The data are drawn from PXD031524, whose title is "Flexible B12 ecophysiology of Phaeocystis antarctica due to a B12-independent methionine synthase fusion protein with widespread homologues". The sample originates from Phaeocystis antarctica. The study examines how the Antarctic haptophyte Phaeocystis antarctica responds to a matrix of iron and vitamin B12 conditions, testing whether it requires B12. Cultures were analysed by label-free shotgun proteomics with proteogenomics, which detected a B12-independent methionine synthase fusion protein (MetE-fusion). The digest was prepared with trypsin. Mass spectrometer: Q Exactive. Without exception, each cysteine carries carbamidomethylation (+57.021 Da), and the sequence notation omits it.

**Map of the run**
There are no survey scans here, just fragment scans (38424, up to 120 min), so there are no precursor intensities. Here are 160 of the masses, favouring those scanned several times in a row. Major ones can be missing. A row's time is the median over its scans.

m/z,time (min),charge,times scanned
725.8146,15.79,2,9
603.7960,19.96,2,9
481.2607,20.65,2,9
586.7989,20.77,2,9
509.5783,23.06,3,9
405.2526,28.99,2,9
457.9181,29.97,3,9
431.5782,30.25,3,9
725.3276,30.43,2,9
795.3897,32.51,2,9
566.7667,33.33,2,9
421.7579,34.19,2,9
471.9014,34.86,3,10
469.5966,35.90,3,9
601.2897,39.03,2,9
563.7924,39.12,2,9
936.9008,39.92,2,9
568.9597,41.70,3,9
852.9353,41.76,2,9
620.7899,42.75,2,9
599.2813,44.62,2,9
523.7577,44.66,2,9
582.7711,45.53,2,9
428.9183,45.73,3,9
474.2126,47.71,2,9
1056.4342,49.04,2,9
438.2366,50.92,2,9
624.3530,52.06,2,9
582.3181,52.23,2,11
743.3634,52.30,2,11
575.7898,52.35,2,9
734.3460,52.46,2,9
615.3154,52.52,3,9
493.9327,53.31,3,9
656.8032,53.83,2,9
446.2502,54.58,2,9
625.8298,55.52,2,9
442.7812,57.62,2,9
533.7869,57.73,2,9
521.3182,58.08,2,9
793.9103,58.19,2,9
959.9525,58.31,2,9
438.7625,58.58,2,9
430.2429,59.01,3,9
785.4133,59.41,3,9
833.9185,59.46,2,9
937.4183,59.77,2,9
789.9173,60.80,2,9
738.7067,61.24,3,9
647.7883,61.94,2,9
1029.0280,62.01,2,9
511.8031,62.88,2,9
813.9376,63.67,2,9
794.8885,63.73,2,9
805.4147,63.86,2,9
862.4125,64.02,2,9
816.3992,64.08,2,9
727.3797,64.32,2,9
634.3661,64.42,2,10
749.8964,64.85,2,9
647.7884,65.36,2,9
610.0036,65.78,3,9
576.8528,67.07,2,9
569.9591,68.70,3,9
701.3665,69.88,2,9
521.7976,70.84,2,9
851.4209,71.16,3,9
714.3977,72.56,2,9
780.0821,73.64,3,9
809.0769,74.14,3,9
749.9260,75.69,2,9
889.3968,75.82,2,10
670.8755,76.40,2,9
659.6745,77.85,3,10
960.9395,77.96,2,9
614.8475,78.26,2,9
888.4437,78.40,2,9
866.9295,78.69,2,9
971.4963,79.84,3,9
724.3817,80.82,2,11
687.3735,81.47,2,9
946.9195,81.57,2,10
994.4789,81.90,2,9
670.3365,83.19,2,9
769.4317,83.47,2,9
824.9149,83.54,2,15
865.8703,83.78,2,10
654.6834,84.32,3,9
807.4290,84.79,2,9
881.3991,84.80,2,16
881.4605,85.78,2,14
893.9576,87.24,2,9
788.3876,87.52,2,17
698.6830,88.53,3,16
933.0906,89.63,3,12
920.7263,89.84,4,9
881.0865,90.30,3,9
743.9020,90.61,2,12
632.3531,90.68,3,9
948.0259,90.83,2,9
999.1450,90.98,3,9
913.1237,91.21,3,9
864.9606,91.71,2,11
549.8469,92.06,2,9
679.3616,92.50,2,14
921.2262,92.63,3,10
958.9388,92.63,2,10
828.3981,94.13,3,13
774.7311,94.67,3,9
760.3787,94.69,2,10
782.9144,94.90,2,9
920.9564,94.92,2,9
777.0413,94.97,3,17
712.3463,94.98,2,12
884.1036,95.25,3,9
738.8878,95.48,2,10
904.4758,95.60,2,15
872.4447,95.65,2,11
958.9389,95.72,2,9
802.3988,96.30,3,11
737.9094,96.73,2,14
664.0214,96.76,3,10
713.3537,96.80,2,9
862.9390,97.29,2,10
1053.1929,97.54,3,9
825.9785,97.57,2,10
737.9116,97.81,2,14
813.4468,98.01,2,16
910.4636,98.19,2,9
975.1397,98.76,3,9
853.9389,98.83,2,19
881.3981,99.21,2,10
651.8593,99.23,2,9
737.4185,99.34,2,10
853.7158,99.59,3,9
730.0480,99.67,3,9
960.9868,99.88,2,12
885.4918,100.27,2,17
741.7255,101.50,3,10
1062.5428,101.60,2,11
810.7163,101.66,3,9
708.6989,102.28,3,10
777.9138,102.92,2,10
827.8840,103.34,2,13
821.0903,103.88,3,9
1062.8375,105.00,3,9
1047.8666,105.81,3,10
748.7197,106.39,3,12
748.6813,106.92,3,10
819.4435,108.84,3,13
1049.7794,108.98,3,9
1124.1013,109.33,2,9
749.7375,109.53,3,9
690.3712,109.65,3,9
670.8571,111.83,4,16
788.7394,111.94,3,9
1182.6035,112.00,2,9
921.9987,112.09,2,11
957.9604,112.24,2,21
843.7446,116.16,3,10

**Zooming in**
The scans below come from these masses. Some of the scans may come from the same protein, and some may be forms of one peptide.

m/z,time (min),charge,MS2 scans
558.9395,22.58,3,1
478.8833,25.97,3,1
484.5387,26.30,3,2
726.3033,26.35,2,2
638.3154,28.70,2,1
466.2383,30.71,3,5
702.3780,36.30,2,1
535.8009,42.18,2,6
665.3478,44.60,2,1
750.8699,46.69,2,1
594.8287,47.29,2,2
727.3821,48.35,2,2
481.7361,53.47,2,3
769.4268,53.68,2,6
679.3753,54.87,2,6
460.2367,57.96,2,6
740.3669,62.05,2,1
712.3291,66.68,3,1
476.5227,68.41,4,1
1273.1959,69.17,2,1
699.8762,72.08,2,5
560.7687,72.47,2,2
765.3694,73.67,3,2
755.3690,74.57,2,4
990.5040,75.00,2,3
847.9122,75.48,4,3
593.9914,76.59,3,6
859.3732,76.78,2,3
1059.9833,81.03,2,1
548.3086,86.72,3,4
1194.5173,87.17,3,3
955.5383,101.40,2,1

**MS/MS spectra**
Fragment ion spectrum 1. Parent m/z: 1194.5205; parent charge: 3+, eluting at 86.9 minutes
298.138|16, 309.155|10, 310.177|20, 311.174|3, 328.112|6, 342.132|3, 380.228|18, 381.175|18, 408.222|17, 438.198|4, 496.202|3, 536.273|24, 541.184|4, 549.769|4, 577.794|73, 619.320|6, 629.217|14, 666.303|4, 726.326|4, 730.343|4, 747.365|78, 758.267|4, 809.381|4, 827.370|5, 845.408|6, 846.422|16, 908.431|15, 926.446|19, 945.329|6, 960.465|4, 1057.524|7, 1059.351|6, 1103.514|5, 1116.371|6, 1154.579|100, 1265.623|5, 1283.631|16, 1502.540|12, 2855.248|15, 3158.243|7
Assignments: {"310.177": "y2", "536.273": "y4", "747.365": "y6", "846.422": "y7", "960.465": "y8", "1057.524": "y9", "1154.579": "y10", "577.794": "y10++", "1283.631": "y11", "726.326": "b7", "827.370": "b8", "926.446": "b9", "730.343": "y6-NH3", "1265.623": "y11-H2O", "809.381": "b8-H2O", "908.431": "b9-H2O", "298.138": "int(PEA)", "309.155": "int(PPN)", "328.112": "int(PDD)", "408.222": "int(PPNV)", "438.198": "int(EPPN)", "619.320": "int(PPNVPN)", "629.217": "int(PDDWD)"}
Putative IDs:
1) EIADPEATVPDDWDEADDGAWEPPNVPNPEYK (probable, 90%)

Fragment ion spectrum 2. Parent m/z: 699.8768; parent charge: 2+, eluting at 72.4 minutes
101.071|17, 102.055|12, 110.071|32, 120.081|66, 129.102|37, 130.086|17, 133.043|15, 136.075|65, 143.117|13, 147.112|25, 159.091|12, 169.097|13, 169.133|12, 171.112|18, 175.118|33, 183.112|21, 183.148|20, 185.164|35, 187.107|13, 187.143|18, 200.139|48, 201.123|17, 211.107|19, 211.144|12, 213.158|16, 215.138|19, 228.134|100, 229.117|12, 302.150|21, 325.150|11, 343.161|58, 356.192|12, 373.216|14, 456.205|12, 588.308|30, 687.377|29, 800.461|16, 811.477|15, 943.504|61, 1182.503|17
Assignments: {"147.112": "y1", "943.504": "y9", "228.134": "b2", "343.161": "b3", "129.102": "y1-H2O", "130.086": "y1-NH3", "211.107": "b2-NH3", "325.150": "b3-H2O", "200.139": "a2", "102.055": "imm. E"}
Putative IDs:
1) NLDIPSGVDVEIK (probable, 90%)

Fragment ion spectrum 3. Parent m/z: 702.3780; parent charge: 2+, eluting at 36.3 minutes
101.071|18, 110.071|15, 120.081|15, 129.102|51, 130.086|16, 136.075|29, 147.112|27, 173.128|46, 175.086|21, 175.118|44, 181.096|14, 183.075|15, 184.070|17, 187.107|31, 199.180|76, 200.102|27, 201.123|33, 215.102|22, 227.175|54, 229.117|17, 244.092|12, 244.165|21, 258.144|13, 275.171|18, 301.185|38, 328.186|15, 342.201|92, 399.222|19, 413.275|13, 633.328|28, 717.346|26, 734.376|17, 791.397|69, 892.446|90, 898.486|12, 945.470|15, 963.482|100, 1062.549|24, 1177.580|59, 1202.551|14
Assignments: {"175.118": "y1", "633.328": "y6", "734.376": "y7", "791.397": "y8", "892.446": "y9", "963.482": "y10", "1062.549": "y11", "1177.580": "y12", "227.175": "b2", "342.201": "b3", "717.346": "y7-NH3", "945.470": "y10-H2O", "199.180": "a2", "187.107": "int(SV)", "201.123": "int(LD-CO)", "215.102": "int(DV)", "229.117": "int(LD)", "328.186": "int(LDV)", "399.222": "int(LDVA)", "101.071": "imm. Q"}
Putative IDs:
1) ILDVATGTGQSSVR (confident, 99%)

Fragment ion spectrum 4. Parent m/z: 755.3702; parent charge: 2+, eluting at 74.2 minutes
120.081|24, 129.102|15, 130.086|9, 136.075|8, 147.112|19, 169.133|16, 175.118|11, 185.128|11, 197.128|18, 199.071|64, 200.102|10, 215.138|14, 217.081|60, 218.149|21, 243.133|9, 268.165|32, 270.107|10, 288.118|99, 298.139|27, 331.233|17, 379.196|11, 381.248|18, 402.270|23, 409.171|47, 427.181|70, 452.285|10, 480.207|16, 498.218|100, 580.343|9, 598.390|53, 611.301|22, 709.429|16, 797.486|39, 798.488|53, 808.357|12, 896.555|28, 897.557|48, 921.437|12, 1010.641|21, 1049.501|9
Assignments: {"175.118": "y1", "808.357": "y6", "921.437": "y7", "1049.501": "y8", "243.133": "b2", "215.138": "a2", "120.081": "imm. F"}
Putative IDs:
1) ELAFQINNEFER (probable, 90%)

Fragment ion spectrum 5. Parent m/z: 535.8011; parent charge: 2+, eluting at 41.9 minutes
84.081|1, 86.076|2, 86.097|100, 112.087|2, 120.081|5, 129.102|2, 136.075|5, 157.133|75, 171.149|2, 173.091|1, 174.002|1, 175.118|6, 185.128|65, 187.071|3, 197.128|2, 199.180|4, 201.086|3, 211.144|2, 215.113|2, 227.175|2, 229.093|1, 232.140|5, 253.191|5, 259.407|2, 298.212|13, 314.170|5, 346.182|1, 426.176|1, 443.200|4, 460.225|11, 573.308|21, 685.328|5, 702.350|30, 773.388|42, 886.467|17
Assignments: {"175.118": "y1", "232.140": "y2", "346.182": "y3", "460.225": "y4", "573.308": "y5", "702.350": "y6", "773.388": "y7", "886.467": "y8", "185.128": "b2", "298.212": "b3", "215.113": "y2-NH3", "443.200": "y4-NH3", "685.328": "y6-NH3", "157.133": "a2", "173.091": "int(AE-CO)", "199.180": "int(LL-CO)", "201.086": "int(AE)", "227.175": "int(LL)", "229.093": "int(NN)", "314.170": "int(LAE)", "86.097": "imm. L/I", "112.087": "imm. R-NH3"}
Putative IDs:
1) ALLAEINNGR (confident, 99%)

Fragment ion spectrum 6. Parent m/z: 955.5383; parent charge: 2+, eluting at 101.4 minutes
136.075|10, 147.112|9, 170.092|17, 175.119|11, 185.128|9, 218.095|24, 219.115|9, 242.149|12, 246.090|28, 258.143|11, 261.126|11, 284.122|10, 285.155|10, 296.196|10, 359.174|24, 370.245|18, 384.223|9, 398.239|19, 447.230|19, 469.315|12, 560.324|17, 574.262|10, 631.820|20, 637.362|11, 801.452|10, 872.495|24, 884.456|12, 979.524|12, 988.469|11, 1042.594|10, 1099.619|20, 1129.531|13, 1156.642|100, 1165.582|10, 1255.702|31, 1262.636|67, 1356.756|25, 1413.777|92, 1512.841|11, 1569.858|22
Assignments: {"175.119": "y1", "447.230": "y4", "801.452": "y7", "872.495": "y8", "1042.594": "y10", "1099.619": "y11", "1156.642": "y12", "1255.702": "y13", "1356.756": "y14", "1413.777": "y15", "1512.841": "y16", "1569.858": "y17", "398.239": "b5", "637.362": "b8-H2O", "370.245": "a5", "185.128": "int(LA)", "242.149": "int(QI)", "258.143": "int(VGT)", "285.155": "int(AGVG)"}
Putative IDs:
1) VGLAGVGTVGGGIAQILSGQR (probable, 90%)
Probable second peptide in the scan: NMISGAAQADVALLM[Oxidation]VPADGNFTTAIQK (3+, m/z 955.15): y1 147.112, b2 246.090, b3 359.174, b6 574.262, y9 979.524, b12 1129.531, y11 1165.582, y12 1262.636

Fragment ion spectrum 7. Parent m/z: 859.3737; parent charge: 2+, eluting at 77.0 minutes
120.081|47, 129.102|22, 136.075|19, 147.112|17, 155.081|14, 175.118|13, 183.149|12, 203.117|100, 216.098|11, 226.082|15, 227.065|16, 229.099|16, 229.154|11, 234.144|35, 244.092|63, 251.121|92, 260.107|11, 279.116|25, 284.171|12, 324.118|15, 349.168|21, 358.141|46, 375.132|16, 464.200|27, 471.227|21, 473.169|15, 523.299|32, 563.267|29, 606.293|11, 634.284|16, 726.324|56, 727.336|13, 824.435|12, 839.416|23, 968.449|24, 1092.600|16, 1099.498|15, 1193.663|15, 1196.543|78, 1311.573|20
Assignments: {"147.112": "y1", "234.144": "y2", "349.168": "y3", "464.200": "y4", "563.267": "y5", "726.324": "y6", "839.416": "y7", "968.449": "y8", "1099.498": "y9", "1196.543": "y10", "1311.573": "y11", "279.116": "b2", "129.102": "y1-H2O", "251.121": "a2", "216.098": "int(QD-CO)", "229.099": "int(PM)", "244.092": "int(QD)", "260.107": "int(MQ)", "358.141": "int(PME)", "375.132": "int(MQD)", "471.227": "int(PMEI)", "473.169": "int(DPME)", "120.081": "imm. F", "136.075": "imm. Y"}
Putative IDs:
1) FMQDPMEIYVDDSK (confident, 99%)

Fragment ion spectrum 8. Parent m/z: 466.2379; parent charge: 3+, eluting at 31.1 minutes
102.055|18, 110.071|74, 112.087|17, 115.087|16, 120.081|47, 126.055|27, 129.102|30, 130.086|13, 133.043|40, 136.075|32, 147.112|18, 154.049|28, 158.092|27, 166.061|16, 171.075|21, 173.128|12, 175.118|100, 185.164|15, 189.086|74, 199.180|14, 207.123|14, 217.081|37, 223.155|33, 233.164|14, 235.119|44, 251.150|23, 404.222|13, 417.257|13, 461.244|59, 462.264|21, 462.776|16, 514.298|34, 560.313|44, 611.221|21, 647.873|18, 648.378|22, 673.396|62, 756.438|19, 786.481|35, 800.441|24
Assignments: {"175.118": "y1", "404.222": "y4", "461.244": "y5", "560.313": "y6", "673.396": "y7", "786.481": "y8", "217.081": "b2", "611.221": "b5", "158.092": "y1-NH3", "189.086": "a2", "207.123": "int(PH-CO)", "223.155": "int(HI-CO)", "235.119": "int(PH)", "251.150": "int(HI)", "102.055": "imm. E", "110.071": "imm. H", "112.087": "imm. R-NH3", "133.043": "imm. C(cam)"}
Putative IDs:
1) SECPHIIVGTAGR (confident, 99%)

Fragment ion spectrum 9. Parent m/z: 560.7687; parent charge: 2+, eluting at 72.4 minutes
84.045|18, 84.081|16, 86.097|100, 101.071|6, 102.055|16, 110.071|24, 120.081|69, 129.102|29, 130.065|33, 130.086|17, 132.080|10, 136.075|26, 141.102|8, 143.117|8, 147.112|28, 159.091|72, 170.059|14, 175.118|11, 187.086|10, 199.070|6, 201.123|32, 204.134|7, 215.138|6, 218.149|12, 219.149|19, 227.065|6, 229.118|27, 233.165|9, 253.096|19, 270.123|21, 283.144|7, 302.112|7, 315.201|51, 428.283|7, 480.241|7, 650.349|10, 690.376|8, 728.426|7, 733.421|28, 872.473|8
Assignments: {"147.112": "y1", "218.149": "y2", "315.201": "y3", "428.283": "y4", "690.376": "y6", "129.102": "y1-H2O", "130.086": "y1-NH3", "201.123": "y2-NH3", "227.065": "b2-H2O", "102.055": "a1", "302.112": "int(DW)", "84.045": "imm. E-H2O", "84.081": "imm. K-NH3", "86.097": "imm. L/I", "120.081": "imm. F", "159.091": "imm. W"}
Putative IDs:
1) EDWDFLPAK (confident, 99%)

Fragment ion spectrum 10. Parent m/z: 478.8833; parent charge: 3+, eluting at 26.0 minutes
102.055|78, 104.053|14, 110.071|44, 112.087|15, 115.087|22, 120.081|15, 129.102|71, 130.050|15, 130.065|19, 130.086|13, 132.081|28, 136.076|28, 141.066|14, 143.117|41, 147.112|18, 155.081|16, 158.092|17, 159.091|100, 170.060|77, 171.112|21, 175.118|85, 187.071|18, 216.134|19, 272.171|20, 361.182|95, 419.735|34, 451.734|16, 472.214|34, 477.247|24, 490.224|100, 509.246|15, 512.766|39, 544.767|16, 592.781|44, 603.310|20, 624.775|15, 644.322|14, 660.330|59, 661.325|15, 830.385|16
Assignments: {"175.118": "y1", "272.171": "y2", "451.734": "y7++", "509.246": "y8++", "544.767": "y9++", "624.775": "y10++", "158.092": "y1-NH3", "419.735": "y7-CH4SO++", "477.247": "y8-CH4SO++", "512.766": "y9-CH4SO++", "592.781": "y10-CH4SO++", "104.053": "imm. M", "112.087": "imm. R-NH3", "159.091": "imm. W"}
Putative IDs:
1) WCADVNM[Oxidation]NRPR (confident, 99%)

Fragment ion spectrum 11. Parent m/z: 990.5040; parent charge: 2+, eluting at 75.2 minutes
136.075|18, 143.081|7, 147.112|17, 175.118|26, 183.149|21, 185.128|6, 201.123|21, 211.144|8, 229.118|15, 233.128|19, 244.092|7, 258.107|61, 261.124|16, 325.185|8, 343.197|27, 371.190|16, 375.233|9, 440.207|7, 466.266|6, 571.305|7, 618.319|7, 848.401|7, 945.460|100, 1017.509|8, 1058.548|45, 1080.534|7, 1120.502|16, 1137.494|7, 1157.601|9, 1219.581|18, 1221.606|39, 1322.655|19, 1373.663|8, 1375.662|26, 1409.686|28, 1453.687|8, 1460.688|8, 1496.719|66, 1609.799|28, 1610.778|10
Assignments: {"175.118": "y1", "375.233": "y3", "618.319": "y5", "848.401": "y7", "945.460": "y8", "1058.548": "y9", "1221.606": "y10", "1322.655": "y11", "1409.686": "y12", "1496.719": "y13", "1609.799": "y14", "143.081": "b2", "258.107": "b3", "371.190": "b4", "571.305": "b6", "466.266": "b5-H2O", "343.197": "a4", "183.149": "int(LP-CO)", "201.123": "int(LS)", "211.144": "int(LP)", "229.118": "int(DI)", "244.092": "int(QD)", "136.075": "imm. Y"}
Putative IDs:
1) AADILSSTYLPTEQDSLR (probable, 90%)

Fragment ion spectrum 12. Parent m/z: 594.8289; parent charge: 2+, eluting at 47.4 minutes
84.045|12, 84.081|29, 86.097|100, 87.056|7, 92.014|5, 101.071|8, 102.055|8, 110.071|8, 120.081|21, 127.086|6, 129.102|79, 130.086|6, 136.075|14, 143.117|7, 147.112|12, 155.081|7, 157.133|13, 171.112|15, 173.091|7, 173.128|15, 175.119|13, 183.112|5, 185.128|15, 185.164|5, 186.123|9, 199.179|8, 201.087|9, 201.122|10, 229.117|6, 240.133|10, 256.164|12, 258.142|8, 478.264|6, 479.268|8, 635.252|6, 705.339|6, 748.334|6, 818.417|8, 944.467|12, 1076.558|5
Assignments: {"147.112": "y1", "705.339": "y6", "818.417": "y7", "171.112": "b2", "258.142": "b3", "129.102": "y1-H2O", "130.086": "y1-NH3", "240.133": "b3-H2O", "143.117": "a2", "84.045": "imm. E-H2O", "84.081": "imm. K-NH3", "86.097": "imm. L/I", "101.071": "imm. Q", "102.055": "imm. E"}
Putative IDs:
1) IGSLLDVQESK (confident, 99%)

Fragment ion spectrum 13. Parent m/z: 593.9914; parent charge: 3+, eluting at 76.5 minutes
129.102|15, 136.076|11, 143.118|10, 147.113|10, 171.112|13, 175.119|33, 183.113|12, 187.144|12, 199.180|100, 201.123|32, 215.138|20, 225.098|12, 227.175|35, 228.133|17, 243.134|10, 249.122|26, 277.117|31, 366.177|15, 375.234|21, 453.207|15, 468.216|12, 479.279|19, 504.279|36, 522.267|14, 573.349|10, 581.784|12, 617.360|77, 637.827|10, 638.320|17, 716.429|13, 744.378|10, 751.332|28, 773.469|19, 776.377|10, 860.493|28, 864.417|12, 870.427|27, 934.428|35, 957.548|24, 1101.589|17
Assignments: {"175.119": "y1", "375.234": "y3", "504.279": "y4", "617.360": "y5", "716.429": "y6", "1101.589": "y10", "227.175": "b2", "199.180": "a2", "366.177": "int(DIH)", "453.207": "int(DIHS)"}
Putative IDs:
1) LIDIHSPSNSVLESLR (probable, 90%)

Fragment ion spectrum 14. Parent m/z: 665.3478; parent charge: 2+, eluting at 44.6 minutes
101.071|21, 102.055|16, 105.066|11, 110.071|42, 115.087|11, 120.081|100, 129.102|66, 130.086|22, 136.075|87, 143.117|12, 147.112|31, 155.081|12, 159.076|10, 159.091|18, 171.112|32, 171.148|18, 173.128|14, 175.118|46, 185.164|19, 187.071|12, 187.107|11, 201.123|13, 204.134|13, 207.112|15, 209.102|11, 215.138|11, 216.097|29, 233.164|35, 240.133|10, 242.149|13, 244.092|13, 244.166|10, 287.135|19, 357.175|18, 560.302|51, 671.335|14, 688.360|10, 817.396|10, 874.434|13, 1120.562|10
Assignments: {"147.112": "y1", "204.134": "y2", "560.302": "y6", "688.360": "y7", "874.434": "y8", "171.112": "b2", "242.149": "b3", "357.175": "b4", "129.102": "y1-H2O", "130.086": "y1-NH3", "187.107": "y2-NH3", "671.335": "y7-NH3", "143.117": "a2", "244.092": "int(GAD)", "101.071": "imm. Q", "159.091": "imm. W"}
Putative IDs:
1) LGADVWQPASTGK (probable, 90%)

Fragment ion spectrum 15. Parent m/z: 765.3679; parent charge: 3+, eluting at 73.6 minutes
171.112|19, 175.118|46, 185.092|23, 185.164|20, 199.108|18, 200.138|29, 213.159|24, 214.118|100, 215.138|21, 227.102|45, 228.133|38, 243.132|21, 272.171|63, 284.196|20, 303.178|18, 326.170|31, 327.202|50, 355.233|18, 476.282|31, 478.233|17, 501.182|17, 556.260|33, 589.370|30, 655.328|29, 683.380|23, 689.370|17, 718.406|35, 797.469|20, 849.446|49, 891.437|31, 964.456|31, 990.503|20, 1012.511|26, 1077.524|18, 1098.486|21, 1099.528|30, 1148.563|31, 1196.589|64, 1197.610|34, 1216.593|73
Assignments: {"175.118": "y1", "689.370": "y5", "891.437": "y7", "990.503": "y8", "1216.593": "y10", "214.118": "b2", "327.202": "b3", "326.170": "int(PEV)"}
Putative IDs:
1) VNIVINYDM[Oxidation]PEVSDTYLHR (probable, 90%)

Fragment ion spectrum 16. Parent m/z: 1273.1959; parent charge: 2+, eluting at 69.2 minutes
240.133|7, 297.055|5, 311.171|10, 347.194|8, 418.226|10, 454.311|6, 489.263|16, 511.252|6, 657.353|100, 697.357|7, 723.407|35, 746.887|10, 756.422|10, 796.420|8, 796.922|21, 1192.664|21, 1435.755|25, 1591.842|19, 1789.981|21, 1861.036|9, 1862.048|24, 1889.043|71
Assignments: {"347.194": "y3", "418.226": "y4", "489.263": "y5", "657.353": "y7", "756.422": "y8", "454.311": "b4", "723.407": "b7", "1192.664": "b12", "1435.755": "b14", "746.887": "b15++", "1591.842": "b16", "796.420": "b16++", "1789.981": "b18", "1889.043": "b19", "1861.036": "a19", "240.133": "int(PAA)", "311.171": "int(PAAA)", "511.252": "int(PAAAAE)"}
Putative IDs:
1) VVVRPGDAIIGDQDGVVVVPAAAAEK (probable, 90%)

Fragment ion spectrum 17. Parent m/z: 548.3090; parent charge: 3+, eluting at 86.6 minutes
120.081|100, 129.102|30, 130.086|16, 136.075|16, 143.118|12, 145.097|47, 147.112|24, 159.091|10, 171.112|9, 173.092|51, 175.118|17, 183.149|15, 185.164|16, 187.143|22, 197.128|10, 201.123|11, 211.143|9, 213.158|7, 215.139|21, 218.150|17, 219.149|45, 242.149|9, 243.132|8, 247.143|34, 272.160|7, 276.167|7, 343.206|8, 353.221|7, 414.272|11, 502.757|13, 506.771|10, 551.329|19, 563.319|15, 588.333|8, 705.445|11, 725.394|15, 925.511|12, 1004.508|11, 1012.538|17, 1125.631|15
Assignments: {"147.112": "y1", "218.150": "y2", "588.333": "y5", "725.394": "y6", "925.511": "y8", "1012.538": "y9", "506.771": "y9++", "1125.631": "y10", "563.319": "y10++", "173.092": "b2", "272.160": "b3", "129.102": "y1-H2O", "130.086": "y1-NH3", "201.123": "y2-NH3", "145.097": "a2", "143.118": "int(AV-CO)", "171.112": "int(AV)", "185.164": "int(VL-CO)", "213.158": "int(VL)", "215.139": "int(LE-CO)", "219.149": "int(VF-CO)", "242.149": "int(QL)", "243.132": "int(LE)", "247.143": "int(VF)", "120.081": "imm. F"}
Putative IDs:
1) TAVFVLSSLHQLEAK (confident, 99%)

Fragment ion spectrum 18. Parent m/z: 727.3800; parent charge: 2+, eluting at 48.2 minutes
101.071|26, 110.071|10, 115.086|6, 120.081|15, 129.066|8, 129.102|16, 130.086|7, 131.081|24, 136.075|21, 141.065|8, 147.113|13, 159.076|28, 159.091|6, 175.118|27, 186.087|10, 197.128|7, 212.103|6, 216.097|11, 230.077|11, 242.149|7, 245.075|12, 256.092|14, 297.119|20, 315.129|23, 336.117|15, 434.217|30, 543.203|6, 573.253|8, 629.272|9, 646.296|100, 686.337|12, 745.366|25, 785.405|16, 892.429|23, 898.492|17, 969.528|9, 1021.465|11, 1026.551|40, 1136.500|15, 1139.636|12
Assignments: {"175.118": "y1", "573.253": "y4", "686.337": "y5", "785.405": "y6", "898.492": "y7", "969.528": "y8", "1026.551": "y9", "1139.636": "y10", "315.129": "b3", "297.119": "b3-H2O", "159.076": "a2", "242.149": "int(IGA)", "101.071": "imm. Q", "110.071": "imm. H"}
Putative IDs:
1) EGQIGAIVLCHTR (confident, 99%)

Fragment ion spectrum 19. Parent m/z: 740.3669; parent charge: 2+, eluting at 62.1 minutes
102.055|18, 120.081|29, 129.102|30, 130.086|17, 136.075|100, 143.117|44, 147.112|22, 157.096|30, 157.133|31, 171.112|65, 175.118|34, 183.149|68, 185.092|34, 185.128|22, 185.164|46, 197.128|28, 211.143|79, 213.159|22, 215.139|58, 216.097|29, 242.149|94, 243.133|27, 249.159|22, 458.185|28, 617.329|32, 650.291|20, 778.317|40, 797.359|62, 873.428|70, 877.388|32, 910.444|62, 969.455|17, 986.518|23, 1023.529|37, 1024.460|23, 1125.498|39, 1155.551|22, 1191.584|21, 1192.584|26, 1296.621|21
Assignments: {"147.112": "y1", "778.317": "y7", "877.388": "y8", "1024.460": "y9", "1125.498": "y10", "171.112": "b2", "242.149": "b3", "129.102": "y1-H2O", "130.086": "y1-NH3", "143.117": "a2", "102.055": "imm. E", "120.081": "imm. F"}
Putative IDs:
1) GLAITFVSNDEDAK (confident, 99%)

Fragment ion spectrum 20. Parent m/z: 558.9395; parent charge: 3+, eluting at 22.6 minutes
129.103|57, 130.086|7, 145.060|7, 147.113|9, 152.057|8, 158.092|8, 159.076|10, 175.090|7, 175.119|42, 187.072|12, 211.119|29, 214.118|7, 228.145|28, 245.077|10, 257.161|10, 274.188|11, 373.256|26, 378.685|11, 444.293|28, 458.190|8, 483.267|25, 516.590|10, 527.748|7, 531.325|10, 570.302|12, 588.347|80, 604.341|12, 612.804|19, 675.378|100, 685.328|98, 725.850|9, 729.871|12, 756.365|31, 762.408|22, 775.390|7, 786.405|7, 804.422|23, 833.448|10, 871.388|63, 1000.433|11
Assignments: {"175.119": "y1", "274.188": "y2", "373.256": "y3", "444.293": "y4", "531.325": "y5", "588.347": "y6", "675.378": "y7", "804.422": "y8", "228.145": "b2", "483.267": "b5", "570.302": "b6", "685.328": "b7", "756.365": "b8", "378.685": "b8++", "871.388": "b9", "1000.433": "b10", "158.092": "y1-NH3", "257.161": "y2-NH3", "786.405": "y8-H2O", "211.119": "b2-NH3", "145.060": "int(SG)", "159.076": "int(SA)", "187.072": "int(DA)", "245.077": "int(DE)", "458.190": "int(PSASD)"}
Putative IDs:
1) ARPSASDADESGSAVVR (confident, 99%)

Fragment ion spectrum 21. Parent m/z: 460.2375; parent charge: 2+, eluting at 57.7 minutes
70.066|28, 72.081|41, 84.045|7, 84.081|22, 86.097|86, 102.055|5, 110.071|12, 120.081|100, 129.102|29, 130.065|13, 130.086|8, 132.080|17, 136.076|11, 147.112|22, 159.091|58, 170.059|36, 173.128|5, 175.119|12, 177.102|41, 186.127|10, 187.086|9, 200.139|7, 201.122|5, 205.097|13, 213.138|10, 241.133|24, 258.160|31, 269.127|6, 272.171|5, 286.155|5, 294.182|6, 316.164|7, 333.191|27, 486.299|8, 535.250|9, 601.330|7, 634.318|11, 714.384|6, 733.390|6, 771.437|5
Assignments: {"147.112": "y1", "333.191": "y2", "535.250": "y4", "634.318": "y5", "733.390": "y6", "286.155": "b2", "129.102": "y1-H2O", "130.086": "y1-NH3", "316.164": "y2-NH3", "258.160": "a2", "72.081": "imm. V", "84.081": "imm. K-NH3", "159.091": "imm. W"}
Putative IDs:
1) WVVSDWK (confident, 99%)

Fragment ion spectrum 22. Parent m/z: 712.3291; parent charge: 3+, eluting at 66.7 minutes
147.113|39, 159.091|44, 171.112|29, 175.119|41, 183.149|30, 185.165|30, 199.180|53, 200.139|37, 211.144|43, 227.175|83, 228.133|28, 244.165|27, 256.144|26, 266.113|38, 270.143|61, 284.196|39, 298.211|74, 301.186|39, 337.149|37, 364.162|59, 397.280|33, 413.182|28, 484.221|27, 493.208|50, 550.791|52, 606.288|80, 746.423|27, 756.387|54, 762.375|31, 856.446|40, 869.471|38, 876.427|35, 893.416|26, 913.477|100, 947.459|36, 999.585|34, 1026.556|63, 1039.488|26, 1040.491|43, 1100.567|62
Assignments: {"147.113": "y1", "364.162": "y3", "493.208": "y4", "606.288": "y5", "762.375": "y7", "876.427": "y8", "947.459": "y9", "266.113": "b3-NH3", "337.149": "b4-NH3", "484.221": "b5-NH3", "413.182": "int(PWE)", "159.091": "imm. W"}
Putative IDs:
1) QGPAFM[Oxidation]QPWEANGVIECGK (probable, 90%)

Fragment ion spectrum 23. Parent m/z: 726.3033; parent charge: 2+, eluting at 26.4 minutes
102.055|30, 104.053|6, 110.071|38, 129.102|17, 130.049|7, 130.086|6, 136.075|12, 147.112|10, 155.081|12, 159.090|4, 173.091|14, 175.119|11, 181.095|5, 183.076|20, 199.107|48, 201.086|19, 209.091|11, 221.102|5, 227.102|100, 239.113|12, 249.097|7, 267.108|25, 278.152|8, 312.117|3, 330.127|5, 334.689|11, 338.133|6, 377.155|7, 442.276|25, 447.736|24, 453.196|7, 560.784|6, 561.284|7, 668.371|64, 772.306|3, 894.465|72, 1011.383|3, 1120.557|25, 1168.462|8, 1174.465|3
Assignments: {"147.112": "y1", "278.152": "y2", "772.306": "y7", "267.108": "b2", "1011.383": "b10", "1174.465": "b11", "129.102": "y1-H2O", "130.086": "y1-NH3", "1168.462": "y11-NH3", "249.097": "b2-H2O", "377.155": "b3-H2O", "239.113": "a2", "102.055": "imm. E", "104.053": "imm. M", "110.071": "imm. H", "136.075": "imm. Y"}
Putative IDs:
1) HEQGIDCGGGYMK (probable, 90%)

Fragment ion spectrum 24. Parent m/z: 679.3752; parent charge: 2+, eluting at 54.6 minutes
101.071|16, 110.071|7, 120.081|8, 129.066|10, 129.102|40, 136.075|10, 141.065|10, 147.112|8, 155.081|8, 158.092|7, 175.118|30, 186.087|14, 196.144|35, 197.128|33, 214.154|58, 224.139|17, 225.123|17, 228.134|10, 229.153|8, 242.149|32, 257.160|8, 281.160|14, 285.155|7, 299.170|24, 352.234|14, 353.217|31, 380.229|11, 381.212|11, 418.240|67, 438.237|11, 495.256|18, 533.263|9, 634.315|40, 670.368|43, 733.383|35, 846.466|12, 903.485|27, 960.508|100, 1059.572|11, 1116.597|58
Assignments: {"175.118": "y1", "418.240": "y4", "533.263": "y5", "634.315": "y6", "733.383": "y7", "846.466": "y8", "903.485": "y9", "960.508": "y10", "1059.572": "y11", "1116.597": "y12", "242.149": "b2", "299.170": "b3", "158.092": "y1-NH3", "257.160": "y2-NH3", "224.139": "b2-H2O", "225.123": "b2-NH3", "281.160": "b3-H2O", "380.229": "b4-H2O", "381.212": "b4-NH3", "438.237": "b5-NH3", "495.256": "b6-NH3", "101.071": "a1", "214.154": "a2", "670.368": "precursor-H2O++", "228.134": "int(GGL)"}
Putative IDs:
1) QLGVGGLVTDGSVR (confident, 99%)

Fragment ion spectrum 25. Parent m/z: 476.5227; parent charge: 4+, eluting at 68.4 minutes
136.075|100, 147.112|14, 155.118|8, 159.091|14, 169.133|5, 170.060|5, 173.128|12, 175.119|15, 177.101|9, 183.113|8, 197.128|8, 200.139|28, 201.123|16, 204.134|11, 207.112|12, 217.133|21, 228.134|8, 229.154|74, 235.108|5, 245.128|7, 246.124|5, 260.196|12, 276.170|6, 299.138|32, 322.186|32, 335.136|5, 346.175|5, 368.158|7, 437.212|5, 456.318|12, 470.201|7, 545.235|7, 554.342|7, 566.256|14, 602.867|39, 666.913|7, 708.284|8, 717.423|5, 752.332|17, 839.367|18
Assignments: none
Putative IDs: no peptide assigned

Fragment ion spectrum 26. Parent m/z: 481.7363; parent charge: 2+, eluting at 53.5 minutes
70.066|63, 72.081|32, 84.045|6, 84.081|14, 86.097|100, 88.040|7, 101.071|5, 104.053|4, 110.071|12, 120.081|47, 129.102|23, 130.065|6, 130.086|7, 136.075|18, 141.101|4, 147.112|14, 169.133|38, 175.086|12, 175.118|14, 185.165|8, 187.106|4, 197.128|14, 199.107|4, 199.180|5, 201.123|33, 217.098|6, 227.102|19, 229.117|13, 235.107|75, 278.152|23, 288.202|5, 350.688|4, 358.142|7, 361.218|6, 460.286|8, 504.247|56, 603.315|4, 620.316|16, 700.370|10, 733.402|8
Assignments: {"147.112": "y1", "278.152": "y2", "504.247": "y4", "603.315": "y5", "700.370": "y6", "350.688": "y6++", "129.102": "y1-H2O", "130.086": "y1-NH3", "88.040": "a1", "235.107": "a2", "169.133": "int(PV-CO)", "197.128": "int(PV)", "199.107": "int(PE-CO)", "227.102": "int(PE)", "358.142": "int(PEM)", "70.066": "imm. P", "72.081": "imm. V", "84.045": "imm. E-H2O", "84.081": "imm. K-NH3", "104.053": "imm. M", "120.081": "imm. F"}
Putative IDs:
1) DFPVPEMK (confident, 99%)
Probable second peptide in the scan: DLLCVVSR (2+, m/z 481.26): y1 175.118, b2 229.117, y3 361.218, y4 460.286, y5 620.316, y6 733.402

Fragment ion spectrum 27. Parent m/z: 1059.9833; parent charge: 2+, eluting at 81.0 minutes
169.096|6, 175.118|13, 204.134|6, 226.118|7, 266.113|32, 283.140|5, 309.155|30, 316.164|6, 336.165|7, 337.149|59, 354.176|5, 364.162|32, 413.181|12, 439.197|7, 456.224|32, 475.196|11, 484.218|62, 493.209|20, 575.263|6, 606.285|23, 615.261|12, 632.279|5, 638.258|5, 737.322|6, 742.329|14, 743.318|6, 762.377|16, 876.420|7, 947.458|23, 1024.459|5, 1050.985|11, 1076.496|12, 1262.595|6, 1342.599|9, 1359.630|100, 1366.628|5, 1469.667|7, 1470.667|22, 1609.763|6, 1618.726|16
Relative to scan 22, the neutral mass is about 16.01 Da lighter. The peaks in common include scan 22's y3, y4, y5, y7, y8 and y9.
Assignments: {"204.134": "y2", "364.162": "y3", "493.209": "y4", "606.285": "y5", "762.377": "y7", "876.420": "y8", "947.458": "y9", "1076.496": "y10", "1262.595": "y11", "1359.630": "y12", "1618.726": "y14", "283.140": "b3", "354.176": "b4", "632.279": "b6", "475.196": "y4-H2O", "1342.599": "y12-NH3", "1469.667": "y13-H2O", "1470.667": "y13-NH3", "266.113": "b3-NH3", "336.165": "b4-H2O", "337.149": "b4-NH3", "484.218": "b5-NH3", "615.261": "b6-NH3", "742.329": "b7-H2O", "743.318": "b7-NH3", "1609.763": "b15-NH3", "1050.985": "precursor-H2O++", "169.096": "int(PA)", "226.118": "int(QP)", "316.164": "int(PAF)", "413.181": "int(PWE)", "575.263": "int(PAFMQ)"}
Putative IDs:
1) QGPAFMQPWEANGVIECGK (probable, 90%)

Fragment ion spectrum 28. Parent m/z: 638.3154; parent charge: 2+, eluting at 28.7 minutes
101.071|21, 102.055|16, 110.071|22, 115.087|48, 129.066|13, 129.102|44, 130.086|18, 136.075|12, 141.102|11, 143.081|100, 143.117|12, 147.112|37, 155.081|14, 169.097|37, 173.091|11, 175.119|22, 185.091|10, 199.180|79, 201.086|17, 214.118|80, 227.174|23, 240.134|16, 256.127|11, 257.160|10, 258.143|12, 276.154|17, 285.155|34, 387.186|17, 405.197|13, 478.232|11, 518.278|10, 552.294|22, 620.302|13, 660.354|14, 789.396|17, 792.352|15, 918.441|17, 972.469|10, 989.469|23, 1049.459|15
Assignments: {"147.112": "y1", "276.154": "y2", "478.232": "y4", "620.302": "y6", "792.352": "y8", "1049.459": "y10", "227.174": "b2", "129.102": "y1-H2O", "130.086": "y1-NH3", "258.143": "y2-H2O", "199.180": "a2", "101.071": "imm. Q", "102.055": "imm. E"}
Putative IDs:
1) LIEQGDAAMAEK (confident, 99%)

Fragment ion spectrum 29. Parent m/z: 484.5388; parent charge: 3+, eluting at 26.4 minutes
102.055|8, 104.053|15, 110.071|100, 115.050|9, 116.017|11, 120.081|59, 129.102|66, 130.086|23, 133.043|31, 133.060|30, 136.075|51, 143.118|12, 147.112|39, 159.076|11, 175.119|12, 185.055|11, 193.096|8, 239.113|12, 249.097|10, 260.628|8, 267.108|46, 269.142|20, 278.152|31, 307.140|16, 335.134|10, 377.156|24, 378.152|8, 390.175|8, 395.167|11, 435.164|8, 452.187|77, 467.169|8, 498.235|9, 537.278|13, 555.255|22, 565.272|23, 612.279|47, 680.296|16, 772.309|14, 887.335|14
Same neutral mass as scan 23, at another charge and at about the same time. Recurring here: scan 23's b2, y1, y2 and y7.
Assignments: {"147.112": "y1", "278.152": "y2", "498.235": "y4", "555.255": "y5", "612.279": "y6", "772.309": "y7", "887.335": "y8", "267.108": "b2", "395.167": "b3", "452.187": "b4", "565.272": "b5", "680.296": "b6", "129.102": "y1-H2O", "130.086": "y1-NH3", "249.097": "b2-H2O", "377.156": "b3-H2O", "435.164": "b4-NH3", "239.113": "a2", "537.278": "a5", "115.050": "int(GG)", "335.134": "int(GGGY)", "102.055": "imm. E", "104.053": "imm. M", "110.071": "imm. H", "133.043": "imm. C(cam)", "136.075": "imm. Y"}
Putative IDs:
1) HEQGIDCGGGYMK (confident, 99%)

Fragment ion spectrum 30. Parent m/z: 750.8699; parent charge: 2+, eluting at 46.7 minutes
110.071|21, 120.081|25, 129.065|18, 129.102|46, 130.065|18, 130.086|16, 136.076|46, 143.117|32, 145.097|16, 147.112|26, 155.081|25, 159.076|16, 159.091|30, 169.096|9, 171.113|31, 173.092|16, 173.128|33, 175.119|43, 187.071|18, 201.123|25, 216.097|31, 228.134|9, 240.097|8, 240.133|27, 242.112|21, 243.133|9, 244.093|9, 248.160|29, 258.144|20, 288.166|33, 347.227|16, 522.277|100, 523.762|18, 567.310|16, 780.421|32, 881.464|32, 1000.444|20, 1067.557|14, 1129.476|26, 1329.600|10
Assignments: {"147.112": "y1", "248.160": "y2", "347.227": "y3", "567.310": "y5", "780.421": "y8", "881.464": "y9", "1067.557": "y10", "173.092": "b2", "129.102": "y1-H2O", "130.086": "y1-NH3", "155.081": "b2-H2O", "242.112": "b3-H2O", "145.097": "a2", "216.097": "int(TGG)", "136.076": "imm. Y", "159.091": "imm. W"}
Putative IDs:
1) ATSSSWTGGVGYVTK (confident, 99%)

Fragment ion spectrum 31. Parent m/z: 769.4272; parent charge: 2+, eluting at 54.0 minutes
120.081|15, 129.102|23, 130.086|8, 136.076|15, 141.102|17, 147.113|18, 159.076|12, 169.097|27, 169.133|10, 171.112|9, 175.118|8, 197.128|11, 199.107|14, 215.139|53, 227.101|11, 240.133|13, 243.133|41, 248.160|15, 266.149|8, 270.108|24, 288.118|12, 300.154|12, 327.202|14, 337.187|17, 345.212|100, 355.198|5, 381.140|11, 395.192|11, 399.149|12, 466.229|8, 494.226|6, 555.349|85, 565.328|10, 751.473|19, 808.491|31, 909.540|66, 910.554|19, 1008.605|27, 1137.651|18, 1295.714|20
Assignments: {"147.113": "y1", "248.160": "y2", "345.212": "y3", "555.349": "y5", "751.473": "y7", "808.491": "y8", "909.540": "y9", "1008.605": "y10", "1137.651": "y11", "1295.714": "y13", "243.133": "b2", "300.154": "b3", "129.102": "y1-H2O", "130.086": "y1-NH3", "327.202": "y3-H2O", "215.139": "a2", "159.076": "int(GT)", "169.133": "int(PV-CO)", "171.112": "int(PT-CO)", "197.128": "int(PV)", "199.107": "int(PT)", "270.108": "int(EGT-H2O)", "288.118": "int(EGT)", "355.198": "int(VTGP)"}
Putative IDs:
1) LEGTEVTGPVPLPTK (confident, 99%)

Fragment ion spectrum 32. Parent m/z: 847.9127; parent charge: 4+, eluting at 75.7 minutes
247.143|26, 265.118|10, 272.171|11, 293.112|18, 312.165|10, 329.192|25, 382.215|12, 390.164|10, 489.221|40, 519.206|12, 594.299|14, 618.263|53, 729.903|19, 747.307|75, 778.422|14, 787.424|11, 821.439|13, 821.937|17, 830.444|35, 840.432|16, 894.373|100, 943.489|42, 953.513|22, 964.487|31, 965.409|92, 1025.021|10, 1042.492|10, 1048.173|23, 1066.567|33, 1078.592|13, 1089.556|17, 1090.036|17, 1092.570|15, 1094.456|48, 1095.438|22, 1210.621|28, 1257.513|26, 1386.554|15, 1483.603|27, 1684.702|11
Assignments: {"272.171": "y2", "329.192": "y3", "489.221": "y4", "618.263": "y5", "747.307": "y6", "894.373": "y7", "965.409": "y8", "1094.456": "y9", "1257.513": "y10", "1386.554": "y11", "1483.603": "y12", "1048.173": "y28+++", "247.143": "b2", "840.432": "b7", "953.513": "b8", "1210.621": "b11", "1066.567": "b20++", "312.165": "y3-NH3", "265.118": "int(EY-CO)", "293.112": "int(EY)", "382.215": "int(PQR)", "390.164": "int(PEY)", "519.206": "int(PEYE)", "594.299": "int(PQRPD)"}
Putative IDs:
1) FVPQRPDIAADKPLGVNSPEYEAFEECGPR (confident, 99%)

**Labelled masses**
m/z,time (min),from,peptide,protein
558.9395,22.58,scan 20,ARPSASDADESGSAVVR,Uncharacterized protein (A0A7S0HHF4)
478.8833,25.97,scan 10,WCADVNM[Oxidation]NRPR,non-specific serine/threonine protein kinase (A0A7S0F5I5)
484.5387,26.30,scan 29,HEQGIDCGGGYMK,Calreticulin (A0A7S0HGS6)
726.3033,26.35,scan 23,HEQGIDCGGGYMK,Calreticulin (A0A7S0HGS6)
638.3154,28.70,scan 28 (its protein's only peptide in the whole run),LIEQGDAAMAEK,Glutamyl/glutaminyl-tRNA synthetase class Ib catalytic domain-containing protein (A0A7S0HP19) (rests on one peptide)
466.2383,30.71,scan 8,SECPHIIVGTAGR,RNA helicase (A0A7S0HC35)
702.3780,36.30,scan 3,ILDVATGTGQSSVR,Uncharacterized protein (A0A7S0HEB3)
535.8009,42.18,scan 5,ALLAEINNGR,"Chlorophyll a-b binding protein, chloroplastic (A0A7S0E0K2)"
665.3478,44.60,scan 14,LGADVWQPASTGK,Uncharacterized protein (A0A7S0HEB3)
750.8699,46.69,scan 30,ATSSSWTGGVGYVTK,cytochrome-b5 reductase (A0A7S0EMP4)
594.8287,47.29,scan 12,IGSLLDVQESK,Mago nashi (A0A7S0E6J8)
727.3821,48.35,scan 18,EGQIGAIVLCHTR,RNA helicase (A0A7S0HC35)
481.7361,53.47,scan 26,DFPVPEMK,4-hydroxy-4-methyl-2-oxoglutarate aldolase (A0A7S0EUQ9)
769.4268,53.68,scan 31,LEGTEVTGPVPLPTK,rps10
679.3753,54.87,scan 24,QLGVGGLVTDGSVR,4-hydroxy-4-methyl-2-oxoglutarate aldolase (A0A7S0EUQ9)
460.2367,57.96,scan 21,WVVSDWK,Calreticulin (A0A7S0HGS6)
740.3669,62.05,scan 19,GLAITFVSNDEDAK,RNA helicase (A0A7S0HC35)
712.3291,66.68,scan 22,QGPAFM[Oxidation]QPWEANGVIECGK,4-hydroxy-4-methyl-2-oxoglutarate aldolase (A0A7S0EUQ9)
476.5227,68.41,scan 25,unknown,-
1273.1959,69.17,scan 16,VVVRPGDAIIGDQDGVVVVPAAAAEK,4-hydroxy-4-methyl-2-oxoglutarate aldolase (A0A7S0EUQ9)
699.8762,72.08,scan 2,NLDIPSGVDVEIK,rps10
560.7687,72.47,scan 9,EDWDFLPAK,Calreticulin (A0A7S0HGS6)
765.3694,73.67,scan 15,VNIVINYDM[Oxidation]PEVSDTYLHR,RNA helicase (A0A7S0HC35)
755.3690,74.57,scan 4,ELAFQINNEFER,RNA helicase (A0A7S0HC35)
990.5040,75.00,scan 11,AADILSSTYLPTEQDSLR,Uncharacterized protein (A0A7S0HEB3)
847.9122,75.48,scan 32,FVPQRPDIAADKPLGVNSPEYEAFEECGPR,4-hydroxy-4-methyl-2-oxoglutarate aldolase (A0A7S0EUQ9)
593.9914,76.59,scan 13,LIDIHSPSNSVLESLR,rps10
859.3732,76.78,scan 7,FMQDPMEIYVDDSK,RNA helicase (A0A7S0HC35)
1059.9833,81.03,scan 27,QGPAFMQPWEANGVIECGK,4-hydroxy-4-methyl-2-oxoglutarate aldolase (A0A7S0EUQ9)
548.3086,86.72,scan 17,TAVFVLSSLHQLEAK,RNA helicase (A0A7S0HC35)
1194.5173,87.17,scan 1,EIADPEATVPDDWDEADDGAWEPPNVPNPEYK,Calreticulin (A0A7S0HGS6)
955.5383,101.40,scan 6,VGLAGVGTVGGGIAQILSGQR,Homoserine dehydrogenase (A0A7S0I664)

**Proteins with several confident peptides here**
- Scans 1, 9, 21, 23 and 29: 4 peptides of Calreticulin (PANT1444_LOCUS4700, A0A7S0HGS6). These scans cover residues 39-45, 104-116, 205-213 and 249-280 of its 405 residues.
- Scans 2, 13 and 31: 3 peptides of Ribosomal protein S10 (rps10, G9FI87). These scans cover residues 36-50 and 78-106 of its 110 residues.
- Scans 3, 11 and 14: 3 peptides of Uncharacterized protein (PANT1444_LOCUS2749, A0A7S0HEB3). These scans cover residues 32-49 and 245-271 of its 515 residues.
- Scans 4, 7, 8, 15, 17, 18 and 19: 7 peptides of RNA helicase (PANT1444_LOCUS2960, A0A7S0HC35). These scans cover residues 109-148, 176-188, 255-268, 368-386 and 397-410 of its 438 residues.
- Scans 16, 22, 24, 26, 27 and 32: 5 peptides of 4-hydroxy-4-methyl-2-oxoglutarate aldolase (PANT1444_LOCUS11995, A0A7S0EUQ9). These scans cover residues 88-117, 142-155, 176-220 and 314-321 of its 341 residues.